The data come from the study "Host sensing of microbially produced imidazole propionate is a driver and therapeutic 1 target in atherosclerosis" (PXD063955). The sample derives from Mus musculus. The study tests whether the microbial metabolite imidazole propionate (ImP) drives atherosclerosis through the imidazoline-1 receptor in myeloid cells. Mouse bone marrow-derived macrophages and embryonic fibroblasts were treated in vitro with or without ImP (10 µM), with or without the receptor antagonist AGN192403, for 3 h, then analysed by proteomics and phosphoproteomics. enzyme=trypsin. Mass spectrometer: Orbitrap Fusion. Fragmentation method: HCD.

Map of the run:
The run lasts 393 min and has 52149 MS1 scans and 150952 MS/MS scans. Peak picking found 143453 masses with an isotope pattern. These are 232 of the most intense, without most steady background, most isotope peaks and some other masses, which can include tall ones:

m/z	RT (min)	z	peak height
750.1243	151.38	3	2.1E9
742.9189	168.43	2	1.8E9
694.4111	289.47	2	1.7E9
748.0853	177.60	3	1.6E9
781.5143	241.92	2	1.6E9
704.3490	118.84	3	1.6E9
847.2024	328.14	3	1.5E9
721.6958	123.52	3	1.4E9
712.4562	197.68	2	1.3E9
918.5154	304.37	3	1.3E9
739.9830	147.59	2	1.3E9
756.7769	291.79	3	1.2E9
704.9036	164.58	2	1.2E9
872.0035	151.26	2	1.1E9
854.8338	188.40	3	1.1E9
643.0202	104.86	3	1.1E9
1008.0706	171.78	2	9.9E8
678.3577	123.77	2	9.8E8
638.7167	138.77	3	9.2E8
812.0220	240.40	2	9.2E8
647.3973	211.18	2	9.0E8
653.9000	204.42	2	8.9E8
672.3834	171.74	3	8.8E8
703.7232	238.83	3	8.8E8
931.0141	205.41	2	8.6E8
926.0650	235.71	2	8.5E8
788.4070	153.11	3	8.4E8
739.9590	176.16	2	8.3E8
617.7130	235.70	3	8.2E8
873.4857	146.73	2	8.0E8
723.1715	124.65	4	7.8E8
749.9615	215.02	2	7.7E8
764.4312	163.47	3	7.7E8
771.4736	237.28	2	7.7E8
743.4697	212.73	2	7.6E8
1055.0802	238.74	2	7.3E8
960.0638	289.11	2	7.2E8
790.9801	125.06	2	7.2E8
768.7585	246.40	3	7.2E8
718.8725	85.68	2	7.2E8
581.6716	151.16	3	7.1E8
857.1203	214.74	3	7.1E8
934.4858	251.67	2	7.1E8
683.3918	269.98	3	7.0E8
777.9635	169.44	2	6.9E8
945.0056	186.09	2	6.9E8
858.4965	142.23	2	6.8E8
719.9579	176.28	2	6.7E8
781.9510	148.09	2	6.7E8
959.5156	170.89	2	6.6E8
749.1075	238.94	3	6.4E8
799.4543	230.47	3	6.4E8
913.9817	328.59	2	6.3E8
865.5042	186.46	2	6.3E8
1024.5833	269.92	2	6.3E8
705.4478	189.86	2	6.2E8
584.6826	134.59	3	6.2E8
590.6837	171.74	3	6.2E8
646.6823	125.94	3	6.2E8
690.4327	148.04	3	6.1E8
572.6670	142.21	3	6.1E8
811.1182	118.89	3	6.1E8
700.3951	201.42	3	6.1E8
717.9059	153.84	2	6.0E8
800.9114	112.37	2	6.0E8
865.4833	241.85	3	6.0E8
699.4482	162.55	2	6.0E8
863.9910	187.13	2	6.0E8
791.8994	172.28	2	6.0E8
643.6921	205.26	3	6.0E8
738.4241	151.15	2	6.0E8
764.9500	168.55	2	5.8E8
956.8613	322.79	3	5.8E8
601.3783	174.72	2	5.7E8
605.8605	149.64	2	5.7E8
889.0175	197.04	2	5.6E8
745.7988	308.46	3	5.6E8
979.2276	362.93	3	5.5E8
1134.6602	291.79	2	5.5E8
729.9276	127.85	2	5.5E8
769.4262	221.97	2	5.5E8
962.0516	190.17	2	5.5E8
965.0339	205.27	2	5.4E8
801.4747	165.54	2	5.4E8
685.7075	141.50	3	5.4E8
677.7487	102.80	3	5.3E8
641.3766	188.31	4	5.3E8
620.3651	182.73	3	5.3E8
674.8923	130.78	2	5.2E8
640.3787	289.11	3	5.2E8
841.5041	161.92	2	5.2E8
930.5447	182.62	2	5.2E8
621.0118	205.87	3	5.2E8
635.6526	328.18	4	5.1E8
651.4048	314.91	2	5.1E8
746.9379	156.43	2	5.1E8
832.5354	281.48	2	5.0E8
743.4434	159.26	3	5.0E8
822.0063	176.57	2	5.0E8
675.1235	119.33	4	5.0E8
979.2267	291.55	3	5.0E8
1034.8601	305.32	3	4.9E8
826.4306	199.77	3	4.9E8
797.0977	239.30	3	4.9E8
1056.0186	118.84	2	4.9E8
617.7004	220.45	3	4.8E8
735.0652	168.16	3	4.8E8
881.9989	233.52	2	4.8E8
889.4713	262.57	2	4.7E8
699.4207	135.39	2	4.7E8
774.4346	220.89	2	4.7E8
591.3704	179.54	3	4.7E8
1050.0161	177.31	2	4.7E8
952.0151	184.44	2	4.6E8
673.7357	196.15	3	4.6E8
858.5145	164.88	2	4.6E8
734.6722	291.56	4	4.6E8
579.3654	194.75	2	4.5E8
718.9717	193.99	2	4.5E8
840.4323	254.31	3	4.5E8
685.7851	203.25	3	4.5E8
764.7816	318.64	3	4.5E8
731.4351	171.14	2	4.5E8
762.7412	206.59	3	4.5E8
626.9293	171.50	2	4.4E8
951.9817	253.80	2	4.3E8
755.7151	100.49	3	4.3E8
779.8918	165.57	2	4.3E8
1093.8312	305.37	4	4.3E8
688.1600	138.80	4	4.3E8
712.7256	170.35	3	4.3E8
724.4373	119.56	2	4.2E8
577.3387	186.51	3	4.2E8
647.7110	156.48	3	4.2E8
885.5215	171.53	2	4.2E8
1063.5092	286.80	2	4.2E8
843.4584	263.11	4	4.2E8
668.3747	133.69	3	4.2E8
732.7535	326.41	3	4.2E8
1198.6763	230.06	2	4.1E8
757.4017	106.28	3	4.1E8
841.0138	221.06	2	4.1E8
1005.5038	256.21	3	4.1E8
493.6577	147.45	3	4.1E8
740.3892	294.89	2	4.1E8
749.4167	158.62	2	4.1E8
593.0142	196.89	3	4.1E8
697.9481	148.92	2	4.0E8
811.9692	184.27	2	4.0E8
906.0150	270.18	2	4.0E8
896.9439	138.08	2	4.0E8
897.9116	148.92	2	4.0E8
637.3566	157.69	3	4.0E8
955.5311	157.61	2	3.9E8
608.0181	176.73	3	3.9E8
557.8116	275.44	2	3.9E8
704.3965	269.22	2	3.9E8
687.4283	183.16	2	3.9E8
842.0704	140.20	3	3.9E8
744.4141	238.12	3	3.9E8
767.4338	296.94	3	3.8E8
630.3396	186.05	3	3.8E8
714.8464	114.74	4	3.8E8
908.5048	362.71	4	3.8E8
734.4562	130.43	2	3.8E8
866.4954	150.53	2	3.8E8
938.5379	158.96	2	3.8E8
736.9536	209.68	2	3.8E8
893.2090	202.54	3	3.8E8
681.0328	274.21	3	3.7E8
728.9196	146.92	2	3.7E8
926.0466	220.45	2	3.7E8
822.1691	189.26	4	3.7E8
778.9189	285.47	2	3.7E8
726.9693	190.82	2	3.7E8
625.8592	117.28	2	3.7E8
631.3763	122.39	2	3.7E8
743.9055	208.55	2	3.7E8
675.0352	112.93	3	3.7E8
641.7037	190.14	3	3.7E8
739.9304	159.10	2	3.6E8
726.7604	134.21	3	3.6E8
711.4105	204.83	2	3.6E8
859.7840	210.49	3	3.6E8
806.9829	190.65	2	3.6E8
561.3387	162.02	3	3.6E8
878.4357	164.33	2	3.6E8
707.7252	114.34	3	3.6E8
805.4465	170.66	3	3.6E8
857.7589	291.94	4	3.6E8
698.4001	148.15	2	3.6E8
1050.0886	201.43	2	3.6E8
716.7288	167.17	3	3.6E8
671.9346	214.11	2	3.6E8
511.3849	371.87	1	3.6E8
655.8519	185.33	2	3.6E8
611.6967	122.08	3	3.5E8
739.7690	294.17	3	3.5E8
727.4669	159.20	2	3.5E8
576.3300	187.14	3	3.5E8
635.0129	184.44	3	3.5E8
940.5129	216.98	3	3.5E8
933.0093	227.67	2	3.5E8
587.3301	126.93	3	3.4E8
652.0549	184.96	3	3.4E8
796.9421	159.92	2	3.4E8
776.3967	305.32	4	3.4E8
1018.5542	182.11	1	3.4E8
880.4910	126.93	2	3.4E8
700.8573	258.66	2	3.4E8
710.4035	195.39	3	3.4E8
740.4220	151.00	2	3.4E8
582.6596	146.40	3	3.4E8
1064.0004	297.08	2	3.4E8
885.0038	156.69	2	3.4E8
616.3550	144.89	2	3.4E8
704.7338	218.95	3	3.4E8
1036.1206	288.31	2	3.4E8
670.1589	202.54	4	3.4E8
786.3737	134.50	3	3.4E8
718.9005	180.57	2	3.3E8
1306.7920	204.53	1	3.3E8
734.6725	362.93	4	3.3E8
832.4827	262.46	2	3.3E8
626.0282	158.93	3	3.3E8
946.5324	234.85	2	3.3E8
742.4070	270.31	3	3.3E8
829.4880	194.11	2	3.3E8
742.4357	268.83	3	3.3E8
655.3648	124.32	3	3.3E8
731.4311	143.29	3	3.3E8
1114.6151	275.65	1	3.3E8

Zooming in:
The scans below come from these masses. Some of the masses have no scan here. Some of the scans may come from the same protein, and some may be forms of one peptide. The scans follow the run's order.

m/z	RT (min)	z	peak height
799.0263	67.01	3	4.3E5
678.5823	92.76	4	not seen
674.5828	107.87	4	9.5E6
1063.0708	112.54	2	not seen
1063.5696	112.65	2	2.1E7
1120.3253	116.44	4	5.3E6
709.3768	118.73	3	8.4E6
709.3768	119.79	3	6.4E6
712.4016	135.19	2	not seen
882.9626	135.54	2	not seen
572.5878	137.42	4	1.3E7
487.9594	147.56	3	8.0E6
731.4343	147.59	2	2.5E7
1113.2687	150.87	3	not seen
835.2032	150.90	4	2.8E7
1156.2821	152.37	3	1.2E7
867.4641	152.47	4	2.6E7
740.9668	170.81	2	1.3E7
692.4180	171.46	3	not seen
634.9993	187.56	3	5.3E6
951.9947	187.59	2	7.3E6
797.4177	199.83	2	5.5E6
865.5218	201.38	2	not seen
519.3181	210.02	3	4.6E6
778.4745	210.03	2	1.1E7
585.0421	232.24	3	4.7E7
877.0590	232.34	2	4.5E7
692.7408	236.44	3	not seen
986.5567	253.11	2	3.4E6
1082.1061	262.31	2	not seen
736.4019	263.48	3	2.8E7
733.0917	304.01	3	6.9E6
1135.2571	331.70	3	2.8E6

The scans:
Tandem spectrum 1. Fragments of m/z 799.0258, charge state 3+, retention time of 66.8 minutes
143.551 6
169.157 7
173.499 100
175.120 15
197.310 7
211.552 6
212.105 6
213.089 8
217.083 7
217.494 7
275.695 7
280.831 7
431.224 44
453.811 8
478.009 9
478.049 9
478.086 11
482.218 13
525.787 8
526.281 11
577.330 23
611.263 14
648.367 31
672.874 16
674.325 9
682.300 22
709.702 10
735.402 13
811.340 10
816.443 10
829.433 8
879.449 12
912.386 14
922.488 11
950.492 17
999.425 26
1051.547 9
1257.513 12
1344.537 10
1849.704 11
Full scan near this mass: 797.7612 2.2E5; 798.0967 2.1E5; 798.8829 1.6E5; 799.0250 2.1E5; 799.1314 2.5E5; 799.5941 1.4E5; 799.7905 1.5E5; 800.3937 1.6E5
Fragment annotation: 175.120 y1 | 482.218 y3 | 611.263 y4 | 682.300 y5 | 811.340 y6 | 912.386 y7 | 999.425 y8 | 1257.513 y10 | 1344.537 y11 | 577.330 b3 | 648.367 b4 | 735.402 b5 | 879.449 b7 | 950.492 b8 | 1051.547 b9 | 217.083 int SE
Rank 1: [+304.2071]-NTGASSGATSEESTEAEFC[+57.0215]R (0.99)

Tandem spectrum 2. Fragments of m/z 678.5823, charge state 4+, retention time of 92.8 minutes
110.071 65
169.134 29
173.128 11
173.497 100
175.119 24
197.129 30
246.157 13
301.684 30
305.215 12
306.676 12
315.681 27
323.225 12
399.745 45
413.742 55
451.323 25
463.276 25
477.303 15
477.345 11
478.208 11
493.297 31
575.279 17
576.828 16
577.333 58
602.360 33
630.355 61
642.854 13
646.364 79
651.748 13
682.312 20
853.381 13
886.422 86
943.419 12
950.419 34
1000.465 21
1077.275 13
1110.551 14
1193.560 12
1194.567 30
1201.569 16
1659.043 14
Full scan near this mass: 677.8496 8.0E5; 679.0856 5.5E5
Fragment annotation: 175.119 y1 | 950.419 y9 | 943.419 y17++ | 493.297 b2 | 630.355 b3 | 315.681 b3++ | 413.742 b5++ | 463.276 b6++ | 577.333 b8++ | 642.854 b9++ | 886.422 y9-CH4SO | 1000.465 y10-CH4SO | 306.676 b3-H2O++ | 1194.567 b20-H2O++ | 602.360 a3 | 169.134 int PV-CO | 197.129 int PV | 478.208 int PEHN | 110.071 immonium H | 305.215 tag ion
Rank 1: [+304.2071]-TSHPVVIDMPEHNPGQM[+15.9949]GGTMR (0.65); alternatively [+304.2071]-TSHPVVIDMPEHNPGQMGGTM[+15.9949]R (0.25)
The doubt is over which residue is modified.

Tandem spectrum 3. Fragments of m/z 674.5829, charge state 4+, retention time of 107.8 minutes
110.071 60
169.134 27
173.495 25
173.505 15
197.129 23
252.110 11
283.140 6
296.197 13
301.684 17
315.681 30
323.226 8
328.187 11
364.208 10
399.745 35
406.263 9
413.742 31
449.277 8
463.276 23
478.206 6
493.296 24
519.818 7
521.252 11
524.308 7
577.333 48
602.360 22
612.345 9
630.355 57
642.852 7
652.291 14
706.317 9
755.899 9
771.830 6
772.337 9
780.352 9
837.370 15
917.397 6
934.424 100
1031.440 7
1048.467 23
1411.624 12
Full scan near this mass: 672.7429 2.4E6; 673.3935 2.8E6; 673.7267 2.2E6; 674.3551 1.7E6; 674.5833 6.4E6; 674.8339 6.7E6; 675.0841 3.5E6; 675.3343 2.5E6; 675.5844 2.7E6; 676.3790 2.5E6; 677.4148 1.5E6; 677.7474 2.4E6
Fragment annotation: 521.252 y5 | 652.291 y6 | 780.352 y7 | 837.370 y8 | 934.424 y9 | 1048.467 y10 | 1411.624 y13 | 706.317 y13++ | 771.830 y14++ | 406.263 b1 | 493.296 b2 | 630.355 b3 | 315.681 b3++ | 364.208 b4++ | 413.742 b5++ | 463.276 b6++ | 519.818 b7++ | 577.333 b8++ | 642.852 b9++ | 755.899 b11++ | 917.397 y9-NH3 | 1031.440 y10-NH3 | 612.345 b3-H2O | 602.360 a3 | 169.134 int PV-CO | 197.129 int PV | 252.110 int HN | 283.140 int PGQ | 296.197 int PVV | 328.187 int VID | 478.206 int PEHN | 524.308 int PVVID | 110.071 immonium H | 772.337 y14++ M+1
Rank 1: [+304.2071]-TSHPVVIDMPEHNPGQMGGTMR (0.99)

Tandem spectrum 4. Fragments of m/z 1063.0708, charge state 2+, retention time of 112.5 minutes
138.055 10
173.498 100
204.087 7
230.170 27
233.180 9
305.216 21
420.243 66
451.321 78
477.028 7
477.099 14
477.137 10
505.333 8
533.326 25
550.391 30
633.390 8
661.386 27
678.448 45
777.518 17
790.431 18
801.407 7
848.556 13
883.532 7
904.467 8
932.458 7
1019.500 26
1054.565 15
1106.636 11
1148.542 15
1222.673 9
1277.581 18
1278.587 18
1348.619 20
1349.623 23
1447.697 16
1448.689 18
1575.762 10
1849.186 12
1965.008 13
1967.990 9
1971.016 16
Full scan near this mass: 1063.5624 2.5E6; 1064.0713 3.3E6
Fragment annotation: 451.321 y1 | 550.391 y2 | 678.448 y3 | 777.518 y4 | 848.556 y5 | 1106.636 y7 | 420.243 b1 | 533.326 b2 | 661.386 b3 | 790.431 b4 | 904.467 b5 | 1019.500 b6 | 1148.542 b7 | 1277.581 b8 | 1348.619 b9 | 1447.697 b10 | 1575.762 b11 | 505.333 a2 | 633.390 a3 | 1054.565 parent-NH3++ | 305.216 tag ion | 1278.587 b8 M+1 | 1349.623 b9 M+1 | 1448.689 b10 M+1
Rank 1: [+304.2071]-DIQENDEEAVQVK[+304.2071] (0.99)

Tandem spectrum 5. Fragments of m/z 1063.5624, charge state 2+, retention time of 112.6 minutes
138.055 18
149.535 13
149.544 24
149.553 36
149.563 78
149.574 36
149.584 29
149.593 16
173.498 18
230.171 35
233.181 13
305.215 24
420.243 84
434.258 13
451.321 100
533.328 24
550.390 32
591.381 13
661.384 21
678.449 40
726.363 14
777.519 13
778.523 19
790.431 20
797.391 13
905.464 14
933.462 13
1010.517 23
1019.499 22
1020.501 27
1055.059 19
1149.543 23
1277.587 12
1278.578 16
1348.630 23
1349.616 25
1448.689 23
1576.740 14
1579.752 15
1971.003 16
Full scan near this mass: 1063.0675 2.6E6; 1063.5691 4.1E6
Relative to scan 4, the neutral mass is about 0.98 Da heavier. The peaks in common include that scan's b1, b2, b3, b4, y1, y2, y3 and y4. Shifted by that mass: that scan's b5 to 905.464, b7 to 1149.543, b8 to 1278.578, b9 to 1349.616, b10 to 1448.689.
Fragment annotation: 451.321 y1 | 550.390 y2 | 678.449 y3 | 777.519 y4 | 420.243 b1 | 533.328 b2 | 661.384 b3 | 790.431 b4 | 905.464 b5 | 1149.543 b7 | 1278.578 b8 | 1349.616 b9 | 1448.689 b10 | 1576.740 b11 | 1055.059 parent-NH3++ | 305.215 tag ion
Rank 1: [+304.2071]-DIQEN[+0.9840]DEEAVQVK[+304.2071] (0.95)

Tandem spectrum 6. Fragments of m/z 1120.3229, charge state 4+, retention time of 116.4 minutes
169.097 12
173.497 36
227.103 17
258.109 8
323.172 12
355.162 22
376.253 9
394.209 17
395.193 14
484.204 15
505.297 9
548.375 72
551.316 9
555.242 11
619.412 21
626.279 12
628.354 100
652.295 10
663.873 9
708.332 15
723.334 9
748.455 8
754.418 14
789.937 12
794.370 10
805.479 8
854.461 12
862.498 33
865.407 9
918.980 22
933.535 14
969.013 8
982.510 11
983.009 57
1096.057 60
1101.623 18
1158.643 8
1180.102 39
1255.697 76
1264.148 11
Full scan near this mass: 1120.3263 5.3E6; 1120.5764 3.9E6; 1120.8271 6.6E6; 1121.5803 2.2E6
Fragment annotation: 548.375 y2 | 619.412 y3 | 748.455 y4 | 805.479 y5 | 862.498 y6 | 933.535 y7 | 1101.623 y9 | 551.316 y9++ | 1158.643 y10 | 1255.697 y11 | 628.354 y11++ | 663.873 y12++ | 376.253 b1 | 505.297 b2 | 754.418 b9++ | 789.937 b10++ | 854.461 b11++ | 918.980 b12++ | 983.009 b13++ | 1096.057 b15++ | 1180.102 b17++ | 1264.148 b19++ | 169.097 int PA | 227.103 int EP | 258.109 int EQ | 323.172 int APGP | 355.162 int EQP | 394.209 int PGPAA | 395.193 int PEPA | 484.204 int EEQP | 555.242 int PEQEA | 626.279 int PEQEAA | 652.295 int PAPEQE
Rank 1: [+304.2071]-AEPEK[+304.2071]SEGAAEEQPEPAPAPEQEAAAPGPAAGGEAPK[+304.2071] (0.99)

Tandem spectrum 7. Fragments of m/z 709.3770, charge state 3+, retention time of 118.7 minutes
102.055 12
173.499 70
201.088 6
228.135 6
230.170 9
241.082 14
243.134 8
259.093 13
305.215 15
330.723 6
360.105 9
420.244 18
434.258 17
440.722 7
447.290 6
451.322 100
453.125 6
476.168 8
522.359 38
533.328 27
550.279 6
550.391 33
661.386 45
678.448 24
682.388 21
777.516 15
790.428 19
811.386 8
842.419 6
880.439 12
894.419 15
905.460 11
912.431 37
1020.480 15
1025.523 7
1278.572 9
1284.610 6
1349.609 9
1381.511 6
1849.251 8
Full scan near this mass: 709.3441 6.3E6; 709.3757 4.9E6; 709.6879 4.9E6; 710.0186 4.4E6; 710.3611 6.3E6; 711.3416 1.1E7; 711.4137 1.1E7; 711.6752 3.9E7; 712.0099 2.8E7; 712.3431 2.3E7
Same neutral mass as scan 5, in a different charge state, but 6 min later. Shared peaks include scan 5's b4, b5, b8, b9, y1, y2, y3 and y4.
Fragment annotation: 451.322 y1 | 550.391 y2 | 678.448 y3 | 777.516 y4 | 420.244 b1 | 533.328 b2 | 661.386 b3 | 790.428 b4 | 905.460 b5 | 1020.480 b6 | 1278.572 b8 | 1349.609 b9 | 201.088 int EA | 228.135 int VQ | 241.082 int EE-H2O | 259.093 int EE | 360.105 int EN[+0.9840]D | 102.055 immonium E | 305.215 tag ion
Rank 1: [+304.2071]-DIQEN[+0.9840]DEEAVQVK[+304.2071] (0.99)

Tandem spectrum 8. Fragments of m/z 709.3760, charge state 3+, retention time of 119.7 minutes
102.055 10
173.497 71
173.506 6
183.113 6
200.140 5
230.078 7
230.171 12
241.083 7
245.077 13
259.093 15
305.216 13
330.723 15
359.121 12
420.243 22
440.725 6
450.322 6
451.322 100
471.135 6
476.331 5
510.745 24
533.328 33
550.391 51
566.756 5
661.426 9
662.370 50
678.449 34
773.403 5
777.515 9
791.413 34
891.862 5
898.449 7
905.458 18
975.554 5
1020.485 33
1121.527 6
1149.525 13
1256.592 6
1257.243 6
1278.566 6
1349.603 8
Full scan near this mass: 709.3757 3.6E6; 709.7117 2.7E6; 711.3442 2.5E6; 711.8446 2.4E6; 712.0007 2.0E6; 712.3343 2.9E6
Same precursor as scan 7. A modification may sit on another residue here, which would move the fragments between the two sites. The peaks in common include scan 7's b5, b6, b8, b9, y1, y2, y3 and y4.
Fragment annotation: 451.322 y1 | 550.391 y2 | 678.449 y3 | 777.515 y4 | 420.243 b1 | 533.328 b2 | 662.370 b3 | 791.413 b4 | 905.458 b5 | 1020.485 b6 | 1149.525 b7 | 1278.566 b8 | 1349.603 b9 | 661.426 y3-NH3 | 773.403 b4-H2O | 1121.527 a7 | 230.078 int ND | 241.083 int Q[+0.9840]E-H2O | 245.077 int DE | 259.093 int Q[+0.9840]E | 359.121 int END | 102.055 immonium E | 305.216 tag ion
Rank 1: [+304.2071]-DIQ[+0.9840]ENDEEAVQVK[+304.2071] (0.99)

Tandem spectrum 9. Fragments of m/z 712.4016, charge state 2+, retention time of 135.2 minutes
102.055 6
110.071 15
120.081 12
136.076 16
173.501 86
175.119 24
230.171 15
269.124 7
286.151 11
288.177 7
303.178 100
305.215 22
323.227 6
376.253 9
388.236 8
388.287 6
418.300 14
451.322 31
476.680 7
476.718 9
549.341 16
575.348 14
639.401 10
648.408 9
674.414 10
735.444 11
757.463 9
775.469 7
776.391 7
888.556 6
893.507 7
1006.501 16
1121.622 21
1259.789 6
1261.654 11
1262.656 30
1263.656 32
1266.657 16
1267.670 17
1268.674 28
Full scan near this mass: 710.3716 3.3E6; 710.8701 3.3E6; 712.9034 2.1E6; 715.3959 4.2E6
Fragment annotation: 175.119 y1 | 303.178 y2 | 776.391 y7 | 1006.501 y9 | 418.300 b1 | 549.341 b2 | 648.408 b3 | 735.444 b4 | 893.507 b6 | 1121.622 b8 | 286.151 y2-NH3 | 305.215 tag ion
Rank 1: [+304.2071]-LMVSASIDQR (0.99)
Looks chimeric with: [+304.2071]-AAQVTIQSSGTFSTK[+304.2071] [z=3] - 451.322 y1 | 575.348 b3 | 639.401 y3 | 674.414 b4 | 775.469 b5

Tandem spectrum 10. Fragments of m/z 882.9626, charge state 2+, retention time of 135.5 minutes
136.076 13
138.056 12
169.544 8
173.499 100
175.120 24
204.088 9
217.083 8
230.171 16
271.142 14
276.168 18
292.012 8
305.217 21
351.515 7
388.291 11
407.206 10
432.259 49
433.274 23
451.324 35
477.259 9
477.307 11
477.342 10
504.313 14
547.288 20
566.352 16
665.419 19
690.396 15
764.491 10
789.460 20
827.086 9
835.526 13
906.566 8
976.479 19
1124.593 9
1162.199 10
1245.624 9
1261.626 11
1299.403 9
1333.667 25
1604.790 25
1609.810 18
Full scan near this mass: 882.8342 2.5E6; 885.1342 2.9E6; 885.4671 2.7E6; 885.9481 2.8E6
Fragment annotation: 175.120 y1 | 432.259 y4 | 547.288 y5 | 976.479 y10 | 1261.626 y12 | 433.274 b1 | 504.313 b2 | 690.396 b3 | 789.460 b4 | 1333.667 b10 | 305.217 tag ion
Rank 1: [+304.2071]-QAWVVTGGDDSGIR (0.99)

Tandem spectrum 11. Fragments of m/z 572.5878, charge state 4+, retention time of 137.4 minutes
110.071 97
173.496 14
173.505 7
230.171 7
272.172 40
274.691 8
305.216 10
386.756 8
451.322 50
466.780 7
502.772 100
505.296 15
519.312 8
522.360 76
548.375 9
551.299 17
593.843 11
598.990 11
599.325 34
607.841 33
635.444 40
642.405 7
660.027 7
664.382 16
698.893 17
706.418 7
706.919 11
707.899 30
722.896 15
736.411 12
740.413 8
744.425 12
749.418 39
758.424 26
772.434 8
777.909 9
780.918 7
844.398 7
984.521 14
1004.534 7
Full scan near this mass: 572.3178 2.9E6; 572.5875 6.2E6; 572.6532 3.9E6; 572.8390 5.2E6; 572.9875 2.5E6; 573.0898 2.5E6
Fragment annotation: 451.322 y1 | 522.360 y2 | 635.444 y3 | 386.756 y4++ | 642.405 y9++ | 505.296 b2 | 1004.534 b6 | 502.772 b6++ | 551.299 b7++ | 607.841 b8++ | 664.382 b9++ | 707.899 b10++ | 758.424 b11++ | 599.325 b8-NH3++ | 698.893 b10-H2O++ | 749.418 b11-H2O++ | 110.071 immonium H | 305.216 tag ion
Rank 1: [+304.2071]-AELRDDPIISTHLAK[+304.2071] (0.99)

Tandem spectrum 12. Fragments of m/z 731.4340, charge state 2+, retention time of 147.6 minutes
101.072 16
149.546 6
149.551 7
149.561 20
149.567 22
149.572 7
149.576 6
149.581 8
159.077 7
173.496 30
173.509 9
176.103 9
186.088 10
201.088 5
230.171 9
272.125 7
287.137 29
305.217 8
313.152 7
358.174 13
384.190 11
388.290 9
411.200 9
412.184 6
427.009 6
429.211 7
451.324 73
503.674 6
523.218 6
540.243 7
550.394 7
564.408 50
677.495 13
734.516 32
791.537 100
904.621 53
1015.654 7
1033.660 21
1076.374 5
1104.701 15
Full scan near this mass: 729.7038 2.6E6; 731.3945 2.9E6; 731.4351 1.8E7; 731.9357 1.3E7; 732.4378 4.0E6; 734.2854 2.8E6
Fragment annotation: 451.324 y1 | 564.408 y2 | 677.495 y3 | 734.516 y4 | 791.537 y5 | 904.621 y6 | 1033.660 y7 | 1104.701 y8 | 159.077 b2 | 287.137 b3 | 358.174 b4 | 429.211 b5 | 1015.654 y7-H2O | 411.200 b5-H2O | 412.184 b5-NH3 | 540.243 b6-H2O | 186.088 int GQ | 201.088 int AE | 272.125 int AAE | 101.072 immonium Q | 305.217 tag ion
Rank 1: TGQAAELGGLLK[+304.2071] (0.99)

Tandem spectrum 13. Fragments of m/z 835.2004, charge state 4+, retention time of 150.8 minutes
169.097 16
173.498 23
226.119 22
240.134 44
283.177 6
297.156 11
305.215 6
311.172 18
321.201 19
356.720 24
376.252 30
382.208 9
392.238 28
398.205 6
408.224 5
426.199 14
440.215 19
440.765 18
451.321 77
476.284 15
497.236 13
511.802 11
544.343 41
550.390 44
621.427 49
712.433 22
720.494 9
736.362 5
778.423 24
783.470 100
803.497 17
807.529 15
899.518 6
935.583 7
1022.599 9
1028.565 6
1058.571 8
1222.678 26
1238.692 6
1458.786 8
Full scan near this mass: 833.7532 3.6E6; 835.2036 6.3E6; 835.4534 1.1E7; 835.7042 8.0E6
Fragment annotation: 451.321 y1 | 550.390 y2 | 621.427 y3 | 720.494 y4 | 807.529 y5 | 935.583 y6 | 1238.692 y9 | 1058.571 y19++ | 376.252 b1 | 544.343 b3 | 712.433 b5 | 783.470 b6 | 1022.599 b9 | 1222.678 b11 | 169.097 int PA | 226.119 int PQ | 240.134 int APA | 297.156 int PQA | 311.172 int APAA | 382.208 int PAAAA | 408.224 int PAPAA | 426.199 int AEPQ | 440.215 int PAAAE | 497.236 int PQAEA | 305.215 tag ion
Rank 1: [+304.2071]-APAPAAPAAAEPQAEAPAAAASSEQSVAVK[+304.2071] (0.90)

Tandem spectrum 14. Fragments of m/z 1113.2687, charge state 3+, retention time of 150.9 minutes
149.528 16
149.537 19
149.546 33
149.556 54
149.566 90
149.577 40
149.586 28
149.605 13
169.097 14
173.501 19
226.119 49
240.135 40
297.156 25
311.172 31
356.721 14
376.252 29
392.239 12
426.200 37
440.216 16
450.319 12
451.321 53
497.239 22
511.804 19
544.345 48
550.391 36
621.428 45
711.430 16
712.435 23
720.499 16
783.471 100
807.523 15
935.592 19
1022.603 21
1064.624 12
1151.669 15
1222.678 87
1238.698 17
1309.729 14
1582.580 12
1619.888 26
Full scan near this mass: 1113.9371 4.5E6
Same neutral mass as scan 13, in a different charge state and at about the same time. The peaks in common include that scan's b11, y1, y2, y3, y4, y5, y6 and y9.
Fragment annotation: 451.321 y1 | 550.391 y2 | 621.428 y3 | 720.499 y4 | 807.523 y5 | 935.592 y6 | 1064.624 y7 | 1151.669 y8 | 1238.698 y9 | 1309.729 y10 | 1619.888 y14 | 376.252 b1 | 544.345 b3 | 712.435 b5 | 783.471 b6 | 1022.603 b9 | 1222.678 b11 | 169.097 int PA | 226.119 int PQ | 240.135 int APA | 297.156 int PQA | 311.172 int APAA | 426.200 int AEPQ | 440.216 int PAAAE | 497.239 int PQAEA
Rank 1: [+304.2071]-APAPAAPAAAEPQAEAPAAAASSEQSVAVK[+304.2071] (0.99)

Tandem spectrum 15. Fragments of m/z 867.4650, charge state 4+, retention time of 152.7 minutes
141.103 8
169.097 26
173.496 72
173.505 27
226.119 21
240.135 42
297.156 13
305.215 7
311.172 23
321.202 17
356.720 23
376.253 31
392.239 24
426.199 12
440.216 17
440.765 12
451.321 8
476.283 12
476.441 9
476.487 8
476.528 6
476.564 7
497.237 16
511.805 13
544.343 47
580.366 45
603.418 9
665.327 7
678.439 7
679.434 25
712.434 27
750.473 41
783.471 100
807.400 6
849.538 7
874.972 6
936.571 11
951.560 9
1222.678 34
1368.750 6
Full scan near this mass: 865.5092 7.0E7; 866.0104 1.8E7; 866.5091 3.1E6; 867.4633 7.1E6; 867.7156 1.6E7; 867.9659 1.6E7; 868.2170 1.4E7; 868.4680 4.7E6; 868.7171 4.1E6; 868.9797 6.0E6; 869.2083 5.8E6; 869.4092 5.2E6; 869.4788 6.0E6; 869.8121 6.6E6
Against scan 14, this peptide measures about 129.05 Da heavier. Recurring here: scan 14's b1, b3, b5, b6 and b11. Shifted by that mass: that scan's y1 to 580.366 (y2 here), y2 to 679.434 (y3 here), y3 to 750.473 (y4 here), y4 to 849.538 (y5 here), y5 to 936.571 (y6 here).
Fragment annotation: 580.366 y2 | 679.434 y3 | 750.473 y4 | 849.538 y5 | 936.571 y6 | 874.972 y15++ | 376.253 b1 | 544.343 b3 | 712.434 b5 | 783.471 b6 | 951.560 b8 | 1222.678 b11 | 141.103 int PA-CO | 169.097 int PA | 226.119 int PQ | 240.135 int APA | 297.156 int PQA | 311.172 int APAA | 426.199 int AEPQ | 440.216 int PAAAE | 497.237 int PQAEA | 603.418 int AVK[+304.2071] | 305.215 tag ion
Rank 1: [+304.2071]-APAPAAPAAAEPQAEAPAAAASSEQSVAVK[+304.2071]E (0.90)

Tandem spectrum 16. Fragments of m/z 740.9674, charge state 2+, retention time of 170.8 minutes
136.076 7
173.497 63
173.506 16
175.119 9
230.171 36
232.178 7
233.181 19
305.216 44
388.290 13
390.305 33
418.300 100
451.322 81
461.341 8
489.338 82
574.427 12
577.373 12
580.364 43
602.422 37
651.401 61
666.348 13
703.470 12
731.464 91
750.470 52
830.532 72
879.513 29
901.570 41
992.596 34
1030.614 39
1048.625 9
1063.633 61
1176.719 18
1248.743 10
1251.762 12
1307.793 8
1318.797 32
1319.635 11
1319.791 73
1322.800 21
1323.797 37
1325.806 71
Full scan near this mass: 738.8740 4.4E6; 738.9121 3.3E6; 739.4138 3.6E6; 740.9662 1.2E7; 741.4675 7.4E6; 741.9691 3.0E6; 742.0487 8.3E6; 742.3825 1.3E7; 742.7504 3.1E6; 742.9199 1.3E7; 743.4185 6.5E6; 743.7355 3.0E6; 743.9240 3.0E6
Fragment annotation: 451.322 y1 | 580.364 y2 | 651.401 y3 | 750.470 y4 | 879.513 y5 | 992.596 y6 | 1063.633 y7 | 418.300 b1 | 489.338 b2 | 602.422 b3 | 731.464 b4 | 830.532 b5 | 901.570 b6 | 1030.614 b7 | 390.305 a1 | 461.341 a2 | 574.427 a3 | 703.470 a4 | 305.216 tag ion
Rank 1: [+304.2071]-LALEVAEK[+304.2071] (0.99)

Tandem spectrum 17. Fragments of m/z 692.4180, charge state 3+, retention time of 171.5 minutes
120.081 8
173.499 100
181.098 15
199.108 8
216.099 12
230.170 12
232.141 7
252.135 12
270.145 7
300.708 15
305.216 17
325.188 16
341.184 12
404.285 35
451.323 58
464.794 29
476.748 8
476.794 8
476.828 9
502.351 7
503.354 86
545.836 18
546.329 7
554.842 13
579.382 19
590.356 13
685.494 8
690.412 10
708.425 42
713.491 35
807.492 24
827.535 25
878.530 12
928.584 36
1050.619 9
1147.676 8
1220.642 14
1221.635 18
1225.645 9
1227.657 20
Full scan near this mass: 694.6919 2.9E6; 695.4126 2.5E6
Fragment annotation: 451.323 y1 | 579.382 y2 | 708.425 y3 | 807.492 y4 | 878.530 y5 | 1050.619 y7 | 1147.676 y8 | 404.285 b1 | 503.354 b2 | 713.491 b4 | 827.535 b5 | 928.584 b6 | 690.412 y3-H2O | 685.494 a4 | 181.098 int TP-H2O | 199.108 int TP | 216.099 int NT | 252.135 int PTA-H2O | 270.145 int PTA | 325.188 int PIN | 341.184 int PTAA | 305.216 tag ion
Rank 1: [+304.2071]-VVPINTPTAAVEQK[+304.2071] (0.99)

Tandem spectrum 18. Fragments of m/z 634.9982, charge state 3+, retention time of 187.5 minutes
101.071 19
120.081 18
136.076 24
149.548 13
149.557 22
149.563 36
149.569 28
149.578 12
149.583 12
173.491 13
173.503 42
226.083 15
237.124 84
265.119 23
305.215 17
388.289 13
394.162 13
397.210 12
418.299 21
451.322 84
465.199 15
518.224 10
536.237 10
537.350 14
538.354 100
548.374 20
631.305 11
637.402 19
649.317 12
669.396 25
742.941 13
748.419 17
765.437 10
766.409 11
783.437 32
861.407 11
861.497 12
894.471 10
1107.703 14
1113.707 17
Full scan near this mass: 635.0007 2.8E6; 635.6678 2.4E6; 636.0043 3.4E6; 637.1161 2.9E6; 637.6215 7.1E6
Fragment annotation: 451.322 y1 | 538.354 y2 | 669.396 y3 | 783.437 y4 | 265.119 b2 | 394.162 b3 | 465.199 b4 | 536.237 b5 | 649.317 b6 | 766.409 y4-NH3 | 894.471 y5-NH3 | 518.224 b5-H2O | 631.305 b6-H2O | 861.407 b8-H2O | 237.124 a2 | 101.071 immonium Q | 136.076 immonium Y | 305.215 tag ion
Rank 1: TYEAALETIQNMSK[+304.2071] (0.99)

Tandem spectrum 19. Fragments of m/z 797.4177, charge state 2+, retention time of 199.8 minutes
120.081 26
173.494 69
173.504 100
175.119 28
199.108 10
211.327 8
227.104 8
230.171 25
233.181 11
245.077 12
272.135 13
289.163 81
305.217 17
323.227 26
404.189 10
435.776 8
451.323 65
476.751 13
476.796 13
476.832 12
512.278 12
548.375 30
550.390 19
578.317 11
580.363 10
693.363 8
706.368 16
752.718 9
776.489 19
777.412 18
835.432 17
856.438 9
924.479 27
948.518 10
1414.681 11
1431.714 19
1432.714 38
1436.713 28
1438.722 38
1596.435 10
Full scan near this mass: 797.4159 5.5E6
Fragment annotation: 175.119 y1 | 289.163 y2 | 404.189 y3 | 835.432 b4 | 948.518 b5 | 272.135 y2-NH3 | 305.217 tag ion
Rank 1: [+304.2071]-SWEQLLEDNR (0.99)

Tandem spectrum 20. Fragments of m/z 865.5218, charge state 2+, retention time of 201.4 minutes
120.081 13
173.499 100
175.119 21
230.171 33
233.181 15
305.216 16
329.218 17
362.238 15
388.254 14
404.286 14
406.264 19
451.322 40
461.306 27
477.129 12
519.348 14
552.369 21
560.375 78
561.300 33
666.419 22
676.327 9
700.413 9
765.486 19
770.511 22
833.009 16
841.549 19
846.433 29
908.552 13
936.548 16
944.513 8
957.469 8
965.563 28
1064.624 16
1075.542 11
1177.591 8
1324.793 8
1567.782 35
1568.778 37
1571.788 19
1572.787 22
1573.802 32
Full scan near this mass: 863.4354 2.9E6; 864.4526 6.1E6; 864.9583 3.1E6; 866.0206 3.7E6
Fragment annotation: 451.322 y1 | 552.369 y2 | 965.563 y6 | 1064.624 y7 | 1324.793 y9 | 406.264 b1 | 519.348 b2 | 666.419 b3 | 765.486 b4 | 936.548 b6 | 908.552 a6 | 120.081 immonium F | 305.216 tag ion
Rank 1: [+304.2071]-TLFVGNLETK[+304.2071] (0.99)

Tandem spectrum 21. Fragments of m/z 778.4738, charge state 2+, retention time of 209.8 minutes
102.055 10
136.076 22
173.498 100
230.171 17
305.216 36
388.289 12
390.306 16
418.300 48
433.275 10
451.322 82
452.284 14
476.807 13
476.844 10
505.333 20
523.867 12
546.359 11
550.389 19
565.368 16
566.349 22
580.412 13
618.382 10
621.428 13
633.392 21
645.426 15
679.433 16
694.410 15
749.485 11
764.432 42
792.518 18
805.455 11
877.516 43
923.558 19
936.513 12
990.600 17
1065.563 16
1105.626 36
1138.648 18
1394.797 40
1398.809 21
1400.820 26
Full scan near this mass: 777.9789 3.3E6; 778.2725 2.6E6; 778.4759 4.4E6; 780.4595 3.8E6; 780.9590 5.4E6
Fragment annotation: 451.322 y1 | 566.349 y2 | 679.433 y3 | 792.518 y4 | 923.558 y5 | 1138.648 y7 | 418.300 b1 | 505.333 b2 | 633.392 b3 | 764.432 b4 | 877.516 b5 | 990.600 b6 | 1105.626 b7 | 390.306 a1 | 305.216 tag ion
Rank 1: [+304.2071]-LSQMILDK[+304.2071] (0.99)

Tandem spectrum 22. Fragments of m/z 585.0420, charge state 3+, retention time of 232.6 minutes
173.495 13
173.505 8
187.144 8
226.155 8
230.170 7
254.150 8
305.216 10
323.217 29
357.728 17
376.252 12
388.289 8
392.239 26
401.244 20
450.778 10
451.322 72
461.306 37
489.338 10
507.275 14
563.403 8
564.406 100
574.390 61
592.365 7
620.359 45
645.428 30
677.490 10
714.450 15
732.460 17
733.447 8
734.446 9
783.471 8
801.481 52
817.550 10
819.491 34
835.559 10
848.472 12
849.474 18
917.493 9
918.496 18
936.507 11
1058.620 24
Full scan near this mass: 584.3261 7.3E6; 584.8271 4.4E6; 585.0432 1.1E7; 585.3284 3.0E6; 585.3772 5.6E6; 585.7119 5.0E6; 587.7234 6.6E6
Fragment annotation: 451.322 y1 | 564.406 y2 | 677.490 y3 | 835.559 y5 | 461.306 b2 | 574.390 b3 | 645.428 b4 | 732.460 b5 | 819.491 b6 | 817.550 y5-H2O | 714.450 b5-H2O | 801.481 b6-H2O | 1058.620 b9-H2O | 305.216 tag ion
Rank 1: [+304.2071]-GVIASSVGTILK[+304.2071] (0.99)

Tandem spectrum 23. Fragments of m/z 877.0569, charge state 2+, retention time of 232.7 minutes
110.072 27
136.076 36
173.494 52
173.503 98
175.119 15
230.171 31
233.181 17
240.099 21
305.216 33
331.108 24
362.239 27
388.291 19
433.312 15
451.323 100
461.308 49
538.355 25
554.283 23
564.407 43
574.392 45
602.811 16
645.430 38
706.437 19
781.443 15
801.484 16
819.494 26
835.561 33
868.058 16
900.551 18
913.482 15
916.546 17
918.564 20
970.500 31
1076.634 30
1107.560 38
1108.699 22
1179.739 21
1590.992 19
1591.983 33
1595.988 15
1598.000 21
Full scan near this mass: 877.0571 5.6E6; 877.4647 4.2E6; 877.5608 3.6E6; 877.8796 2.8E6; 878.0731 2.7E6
Same neutral mass as scan 22, in a different charge state and at about the same time. Recurring here: scan 22's b2, b3, b4, b6, y1, y2 and y5.
Fragment annotation: 451.323 y1 | 564.407 y2 | 835.561 y5 | 1108.699 y8 | 1179.739 y9 | 362.239 b1 | 461.308 b2 | 574.392 b3 | 645.430 b4 | 819.494 b6 | 918.564 b7 | 1076.634 b9 | 801.484 b6-H2O | 900.551 b7-H2O | 433.312 a2 | 868.058 parent-H2O++ | 305.216 tag ion
Rank 1: [+304.2071]-GVIASSVGTILK[+304.2071] (0.99)

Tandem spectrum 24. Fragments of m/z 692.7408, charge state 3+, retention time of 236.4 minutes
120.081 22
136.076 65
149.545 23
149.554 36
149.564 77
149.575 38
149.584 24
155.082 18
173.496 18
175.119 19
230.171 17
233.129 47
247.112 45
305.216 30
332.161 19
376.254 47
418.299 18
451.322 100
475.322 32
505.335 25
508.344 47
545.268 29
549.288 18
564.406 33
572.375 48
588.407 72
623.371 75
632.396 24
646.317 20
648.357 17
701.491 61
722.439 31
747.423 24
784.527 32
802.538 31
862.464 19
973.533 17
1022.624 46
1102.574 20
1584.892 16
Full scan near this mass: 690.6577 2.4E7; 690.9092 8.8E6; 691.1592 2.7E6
Fragment annotation: 451.322 y1 | 508.344 y2 | 623.371 y3 | 722.439 y4 | 376.254 b1 | 475.322 b2 | 588.407 b3 | 701.491 b4 | 802.538 b5 | 1022.624 b7 | 784.527 b5-H2O | 155.082 int GP | 332.161 int PYA | 136.076 immonium Y | 305.216 tag ion
Rank 1: [+304.2071]-AVLITYGPYAVN[+0.9840]GK[+304.2071] via the M+1 peak (0.90)

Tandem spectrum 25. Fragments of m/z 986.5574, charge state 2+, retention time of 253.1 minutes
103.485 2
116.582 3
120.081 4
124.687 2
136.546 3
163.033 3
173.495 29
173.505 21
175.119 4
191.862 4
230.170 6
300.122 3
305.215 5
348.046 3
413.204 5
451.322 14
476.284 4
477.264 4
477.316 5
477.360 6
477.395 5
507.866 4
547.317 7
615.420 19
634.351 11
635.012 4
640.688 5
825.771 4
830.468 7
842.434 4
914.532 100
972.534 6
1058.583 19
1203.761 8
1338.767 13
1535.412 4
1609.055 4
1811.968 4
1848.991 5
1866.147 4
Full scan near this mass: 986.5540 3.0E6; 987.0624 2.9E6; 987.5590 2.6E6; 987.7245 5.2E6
Fragment annotation: 175.119 y1 | 615.420 y5 | 914.532 y8 | 1338.767 y12 | 476.284 b2 | 547.317 b3 | 634.351 b4 | 830.468 b6 | 1058.583 b8 | 300.122 int DPS | 413.204 int LDPS | 305.215 tag ion
Rank 1: [+304.2071]-GNASPVLDPSDLILTR (0.90)

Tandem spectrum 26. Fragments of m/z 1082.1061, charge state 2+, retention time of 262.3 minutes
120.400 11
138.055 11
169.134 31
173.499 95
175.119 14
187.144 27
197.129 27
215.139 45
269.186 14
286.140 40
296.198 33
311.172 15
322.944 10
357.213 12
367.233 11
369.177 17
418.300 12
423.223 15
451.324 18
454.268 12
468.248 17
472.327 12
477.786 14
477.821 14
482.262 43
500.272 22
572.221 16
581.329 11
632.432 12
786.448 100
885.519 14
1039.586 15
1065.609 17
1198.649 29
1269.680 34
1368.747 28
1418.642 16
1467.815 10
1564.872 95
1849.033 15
Fragment annotation: none made
Rank 1: unknown

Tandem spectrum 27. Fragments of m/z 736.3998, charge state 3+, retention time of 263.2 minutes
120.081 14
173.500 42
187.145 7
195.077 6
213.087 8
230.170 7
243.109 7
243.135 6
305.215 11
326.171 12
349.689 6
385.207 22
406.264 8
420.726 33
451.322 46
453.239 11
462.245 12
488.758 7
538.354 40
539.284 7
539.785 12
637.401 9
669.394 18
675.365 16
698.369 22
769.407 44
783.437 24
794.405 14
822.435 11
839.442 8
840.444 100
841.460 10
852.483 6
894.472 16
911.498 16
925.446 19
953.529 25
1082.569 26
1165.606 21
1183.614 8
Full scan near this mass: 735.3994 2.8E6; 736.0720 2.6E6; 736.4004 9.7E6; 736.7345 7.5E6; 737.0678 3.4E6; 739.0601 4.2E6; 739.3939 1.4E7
Compared with scan 18, this peptide measures about 304.20 Da heavier. Shared peaks include that scan's y1, y2, y3 and y4. Moved by the same mass: scan 18's b3 to 698.369, b4 to 769.407, b5 to 840.444, b6 to 953.529.
Fragment annotation: 451.322 y1 | 538.354 y2 | 669.394 y3 | 783.437 y4 | 911.498 y5 | 406.264 b1 | 698.369 b3 | 769.407 b4 | 840.444 b5 | 953.529 b6 | 1082.569 b7 | 1183.614 b8 | 894.472 y5-NH3 | 822.435 b5-H2O | 1165.606 b8-H2O | 243.109 int QN | 243.135 int LE | 385.207 int EAAL | 305.215 tag ion
Rank 1: [+304.2071]-TYEAALETIQNMSK[+304.2071] (0.99)

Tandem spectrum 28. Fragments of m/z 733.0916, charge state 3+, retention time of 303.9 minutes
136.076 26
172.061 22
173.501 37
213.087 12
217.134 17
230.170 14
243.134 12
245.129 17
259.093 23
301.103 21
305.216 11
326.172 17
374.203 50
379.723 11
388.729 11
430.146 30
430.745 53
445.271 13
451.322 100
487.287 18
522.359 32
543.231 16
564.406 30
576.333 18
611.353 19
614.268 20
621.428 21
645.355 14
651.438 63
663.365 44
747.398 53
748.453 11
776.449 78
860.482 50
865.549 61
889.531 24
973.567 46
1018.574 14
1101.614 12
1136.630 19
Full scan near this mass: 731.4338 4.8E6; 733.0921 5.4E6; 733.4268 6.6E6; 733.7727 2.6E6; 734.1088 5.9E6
Fragment annotation: 451.322 y1 | 564.406 y2 | 651.438 y3 | 576.333 b3 | 663.365 b4 | 776.449 b5 | 889.531 b6 | 1018.574 b7 | 645.355 b4-H2O | 1101.614 b8-H2O | 748.453 a5 | 305.216 tag ion
Rank 1: [+304.2071]-GVDSILETVDNVSLK[+304.2071] (0.99)

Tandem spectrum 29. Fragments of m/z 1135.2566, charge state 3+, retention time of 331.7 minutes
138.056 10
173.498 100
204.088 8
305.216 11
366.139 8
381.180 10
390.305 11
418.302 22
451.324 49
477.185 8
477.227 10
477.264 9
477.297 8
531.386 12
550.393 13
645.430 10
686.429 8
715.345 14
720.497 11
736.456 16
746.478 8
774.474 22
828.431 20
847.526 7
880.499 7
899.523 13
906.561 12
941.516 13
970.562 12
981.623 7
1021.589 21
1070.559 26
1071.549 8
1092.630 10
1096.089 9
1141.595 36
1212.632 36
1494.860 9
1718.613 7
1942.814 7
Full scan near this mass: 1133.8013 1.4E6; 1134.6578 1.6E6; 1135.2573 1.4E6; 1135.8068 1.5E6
Fragment annotation: 451.324 y1 | 550.393 y2 | 720.497 y4 | 906.561 y6 | 1021.589 y7 | 1092.630 y8 | 1096.089 y19++ | 715.345 b3 | 828.431 b4 | 941.516 b5 | 1070.559 b6 | 1141.595 b7 | 1212.632 b8 | 381.180 int PGPE | 305.216 tag ion
Rank 1: [+304.2071]-SYC[+57.0215]LLEAAPGPEGFGLC[+57.0215]ALAN[+0.9840]GEGLVK[+304.2071] via the M+1 peak (0.90)

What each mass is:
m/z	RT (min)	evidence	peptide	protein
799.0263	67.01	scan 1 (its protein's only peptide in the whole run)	[+304.2071]-NTGASSGATSEESTEAEFC[+57.0215]R	Stim1 (rests on one peptide)
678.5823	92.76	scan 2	[+304.2071]-TSHPVVIDMPEHNPGQM[+15.9949]GGTMR (site uncertain)	Ctps1
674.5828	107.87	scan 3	[+304.2071]-TSHPVVIDMPEHNPGQMGGTMR	Ctps1
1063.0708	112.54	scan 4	[+304.2071]-DIQENDEEAVQVK[+304.2071]	Psmd11
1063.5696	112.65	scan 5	[+304.2071]-DIQEN[+0.9840]DEEAVQVK[+304.2071]	Psmd11
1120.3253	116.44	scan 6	[+304.2071]-AEPEK[+304.2071]SEGAAEEQPEPAPAPEQEAAAPGPAAGGEAPK[+304.2071]	Basp1
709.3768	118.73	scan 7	[+304.2071]-DIQEN[+0.9840]DEEAVQVK[+304.2071]	Psmd11
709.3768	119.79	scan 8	[+304.2071]-DIQ[+0.9840]ENDEEAVQVK[+304.2071]	Psmd11
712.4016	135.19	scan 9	[+304.2071]-LMVSASIDQR	Wdr6
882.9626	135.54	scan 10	[+304.2071]-QAWVVTGGDDSGIR	Wdr6
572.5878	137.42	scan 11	[+304.2071]-AELRDDPIISTHLAK[+304.2071]	Psmd11
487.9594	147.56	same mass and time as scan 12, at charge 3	TGQAAELGGLLK[+304.2071]	Psmd11
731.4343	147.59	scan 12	TGQAAELGGLLK[+304.2071]	Psmd11
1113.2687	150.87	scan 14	[+304.2071]-APAPAAPAAAEPQAEAPAAAASSEQSVAVK[+304.2071]	Basp1
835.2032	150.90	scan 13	[+304.2071]-APAPAAPAAAEPQAEAPAAAASSEQSVAVK[+304.2071]	Basp1
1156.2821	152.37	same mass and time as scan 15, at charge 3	[+304.2071]-APAPAAPAAAEPQAEAPAAAASSEQSVAVK[+304.2071]E	Basp1
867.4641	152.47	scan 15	[+304.2071]-APAPAAPAAAEPQAEAPAAAASSEQSVAVK[+304.2071]E	Basp1
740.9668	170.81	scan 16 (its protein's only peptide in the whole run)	[+304.2071]-LALEVAEK[+304.2071]	Trappc4 (rests on one peptide)
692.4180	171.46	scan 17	[+304.2071]-VVPINTPTAAVEQK[+304.2071]	Wdr6
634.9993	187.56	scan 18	TYEAALETIQNMSK[+304.2071]	Psmd11
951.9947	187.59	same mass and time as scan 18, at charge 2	TYEAALETIQNMSK[+304.2071]	Psmd11
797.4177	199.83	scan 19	[+304.2071]-SWEQLLEDNR	Wdr6
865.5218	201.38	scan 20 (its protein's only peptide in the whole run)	[+304.2071]-TLFVGNLETK[+304.2071]	Rbm7 (rests on one peptide)
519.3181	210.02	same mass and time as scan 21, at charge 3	[+304.2071]-LSQMILDK[+304.2071]	Psmd11
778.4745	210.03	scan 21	[+304.2071]-LSQMILDK[+304.2071]	Psmd11
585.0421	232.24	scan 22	[+304.2071]-GVIASSVGTILK[+304.2071]	Ctps1
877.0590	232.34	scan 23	[+304.2071]-GVIASSVGTILK[+304.2071]	Ctps1
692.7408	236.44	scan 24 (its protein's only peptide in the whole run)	[+304.2071]-AVLITYGPYAVN[+0.9840]GK[+304.2071] via the M+1 peak	Mettl26 (rests on one peptide)
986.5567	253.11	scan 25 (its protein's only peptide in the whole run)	[+304.2071]-GNASPVLDPSDLILTR	Gpn1 (rests on one peptide)
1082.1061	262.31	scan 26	unknown	-
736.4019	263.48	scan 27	[+304.2071]-TYEAALETIQNMSK[+304.2071]	Psmd11
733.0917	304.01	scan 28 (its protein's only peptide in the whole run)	[+304.2071]-GVDSILETVDNVSLK[+304.2071]	R3hcc1l (rests on one peptide)
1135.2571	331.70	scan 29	[+304.2071]-SYC[+57.0215]LLEAAPGPEGFGLC[+57.0215]ALAN[+0.9840]GEGLVK[+304.2071] via the M+1 peak	Wdr6

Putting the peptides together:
- Scans 2, 3, 22 and 23: 2 peptides of CTP synthase 1 (Ctps1, P70698). These scans cover residues 17-28 and 428-449 of its 591 residues.
- Scans 4, 5, 7, 8, 11, 12, 18, 21 and 27: 5 peptides of 26S proteasome non-ATPase regulatory subunit 11 (Psmd11, Q8BG32). These scans cover residues 34-46, 60-71, 311-325, 365-372 and 396-409 of its 422 residues.
- Scans 6, 13, 14 and 15: 3 peptides of Brain acid soluble protein 1 (Basp1, Q91XV3). These scans cover residues 87-123 and 196-226 of its 226 residues.
- Scans 9, 10, 17, 19 and 29: 5 peptides of tRNA (34-2'-O)-methyltransferase regulator WDR6 (Wdr6, Q99ME2). These scans cover residues 310-323, 380-389, 392-432 and 1062-1071 of its 1125 residues.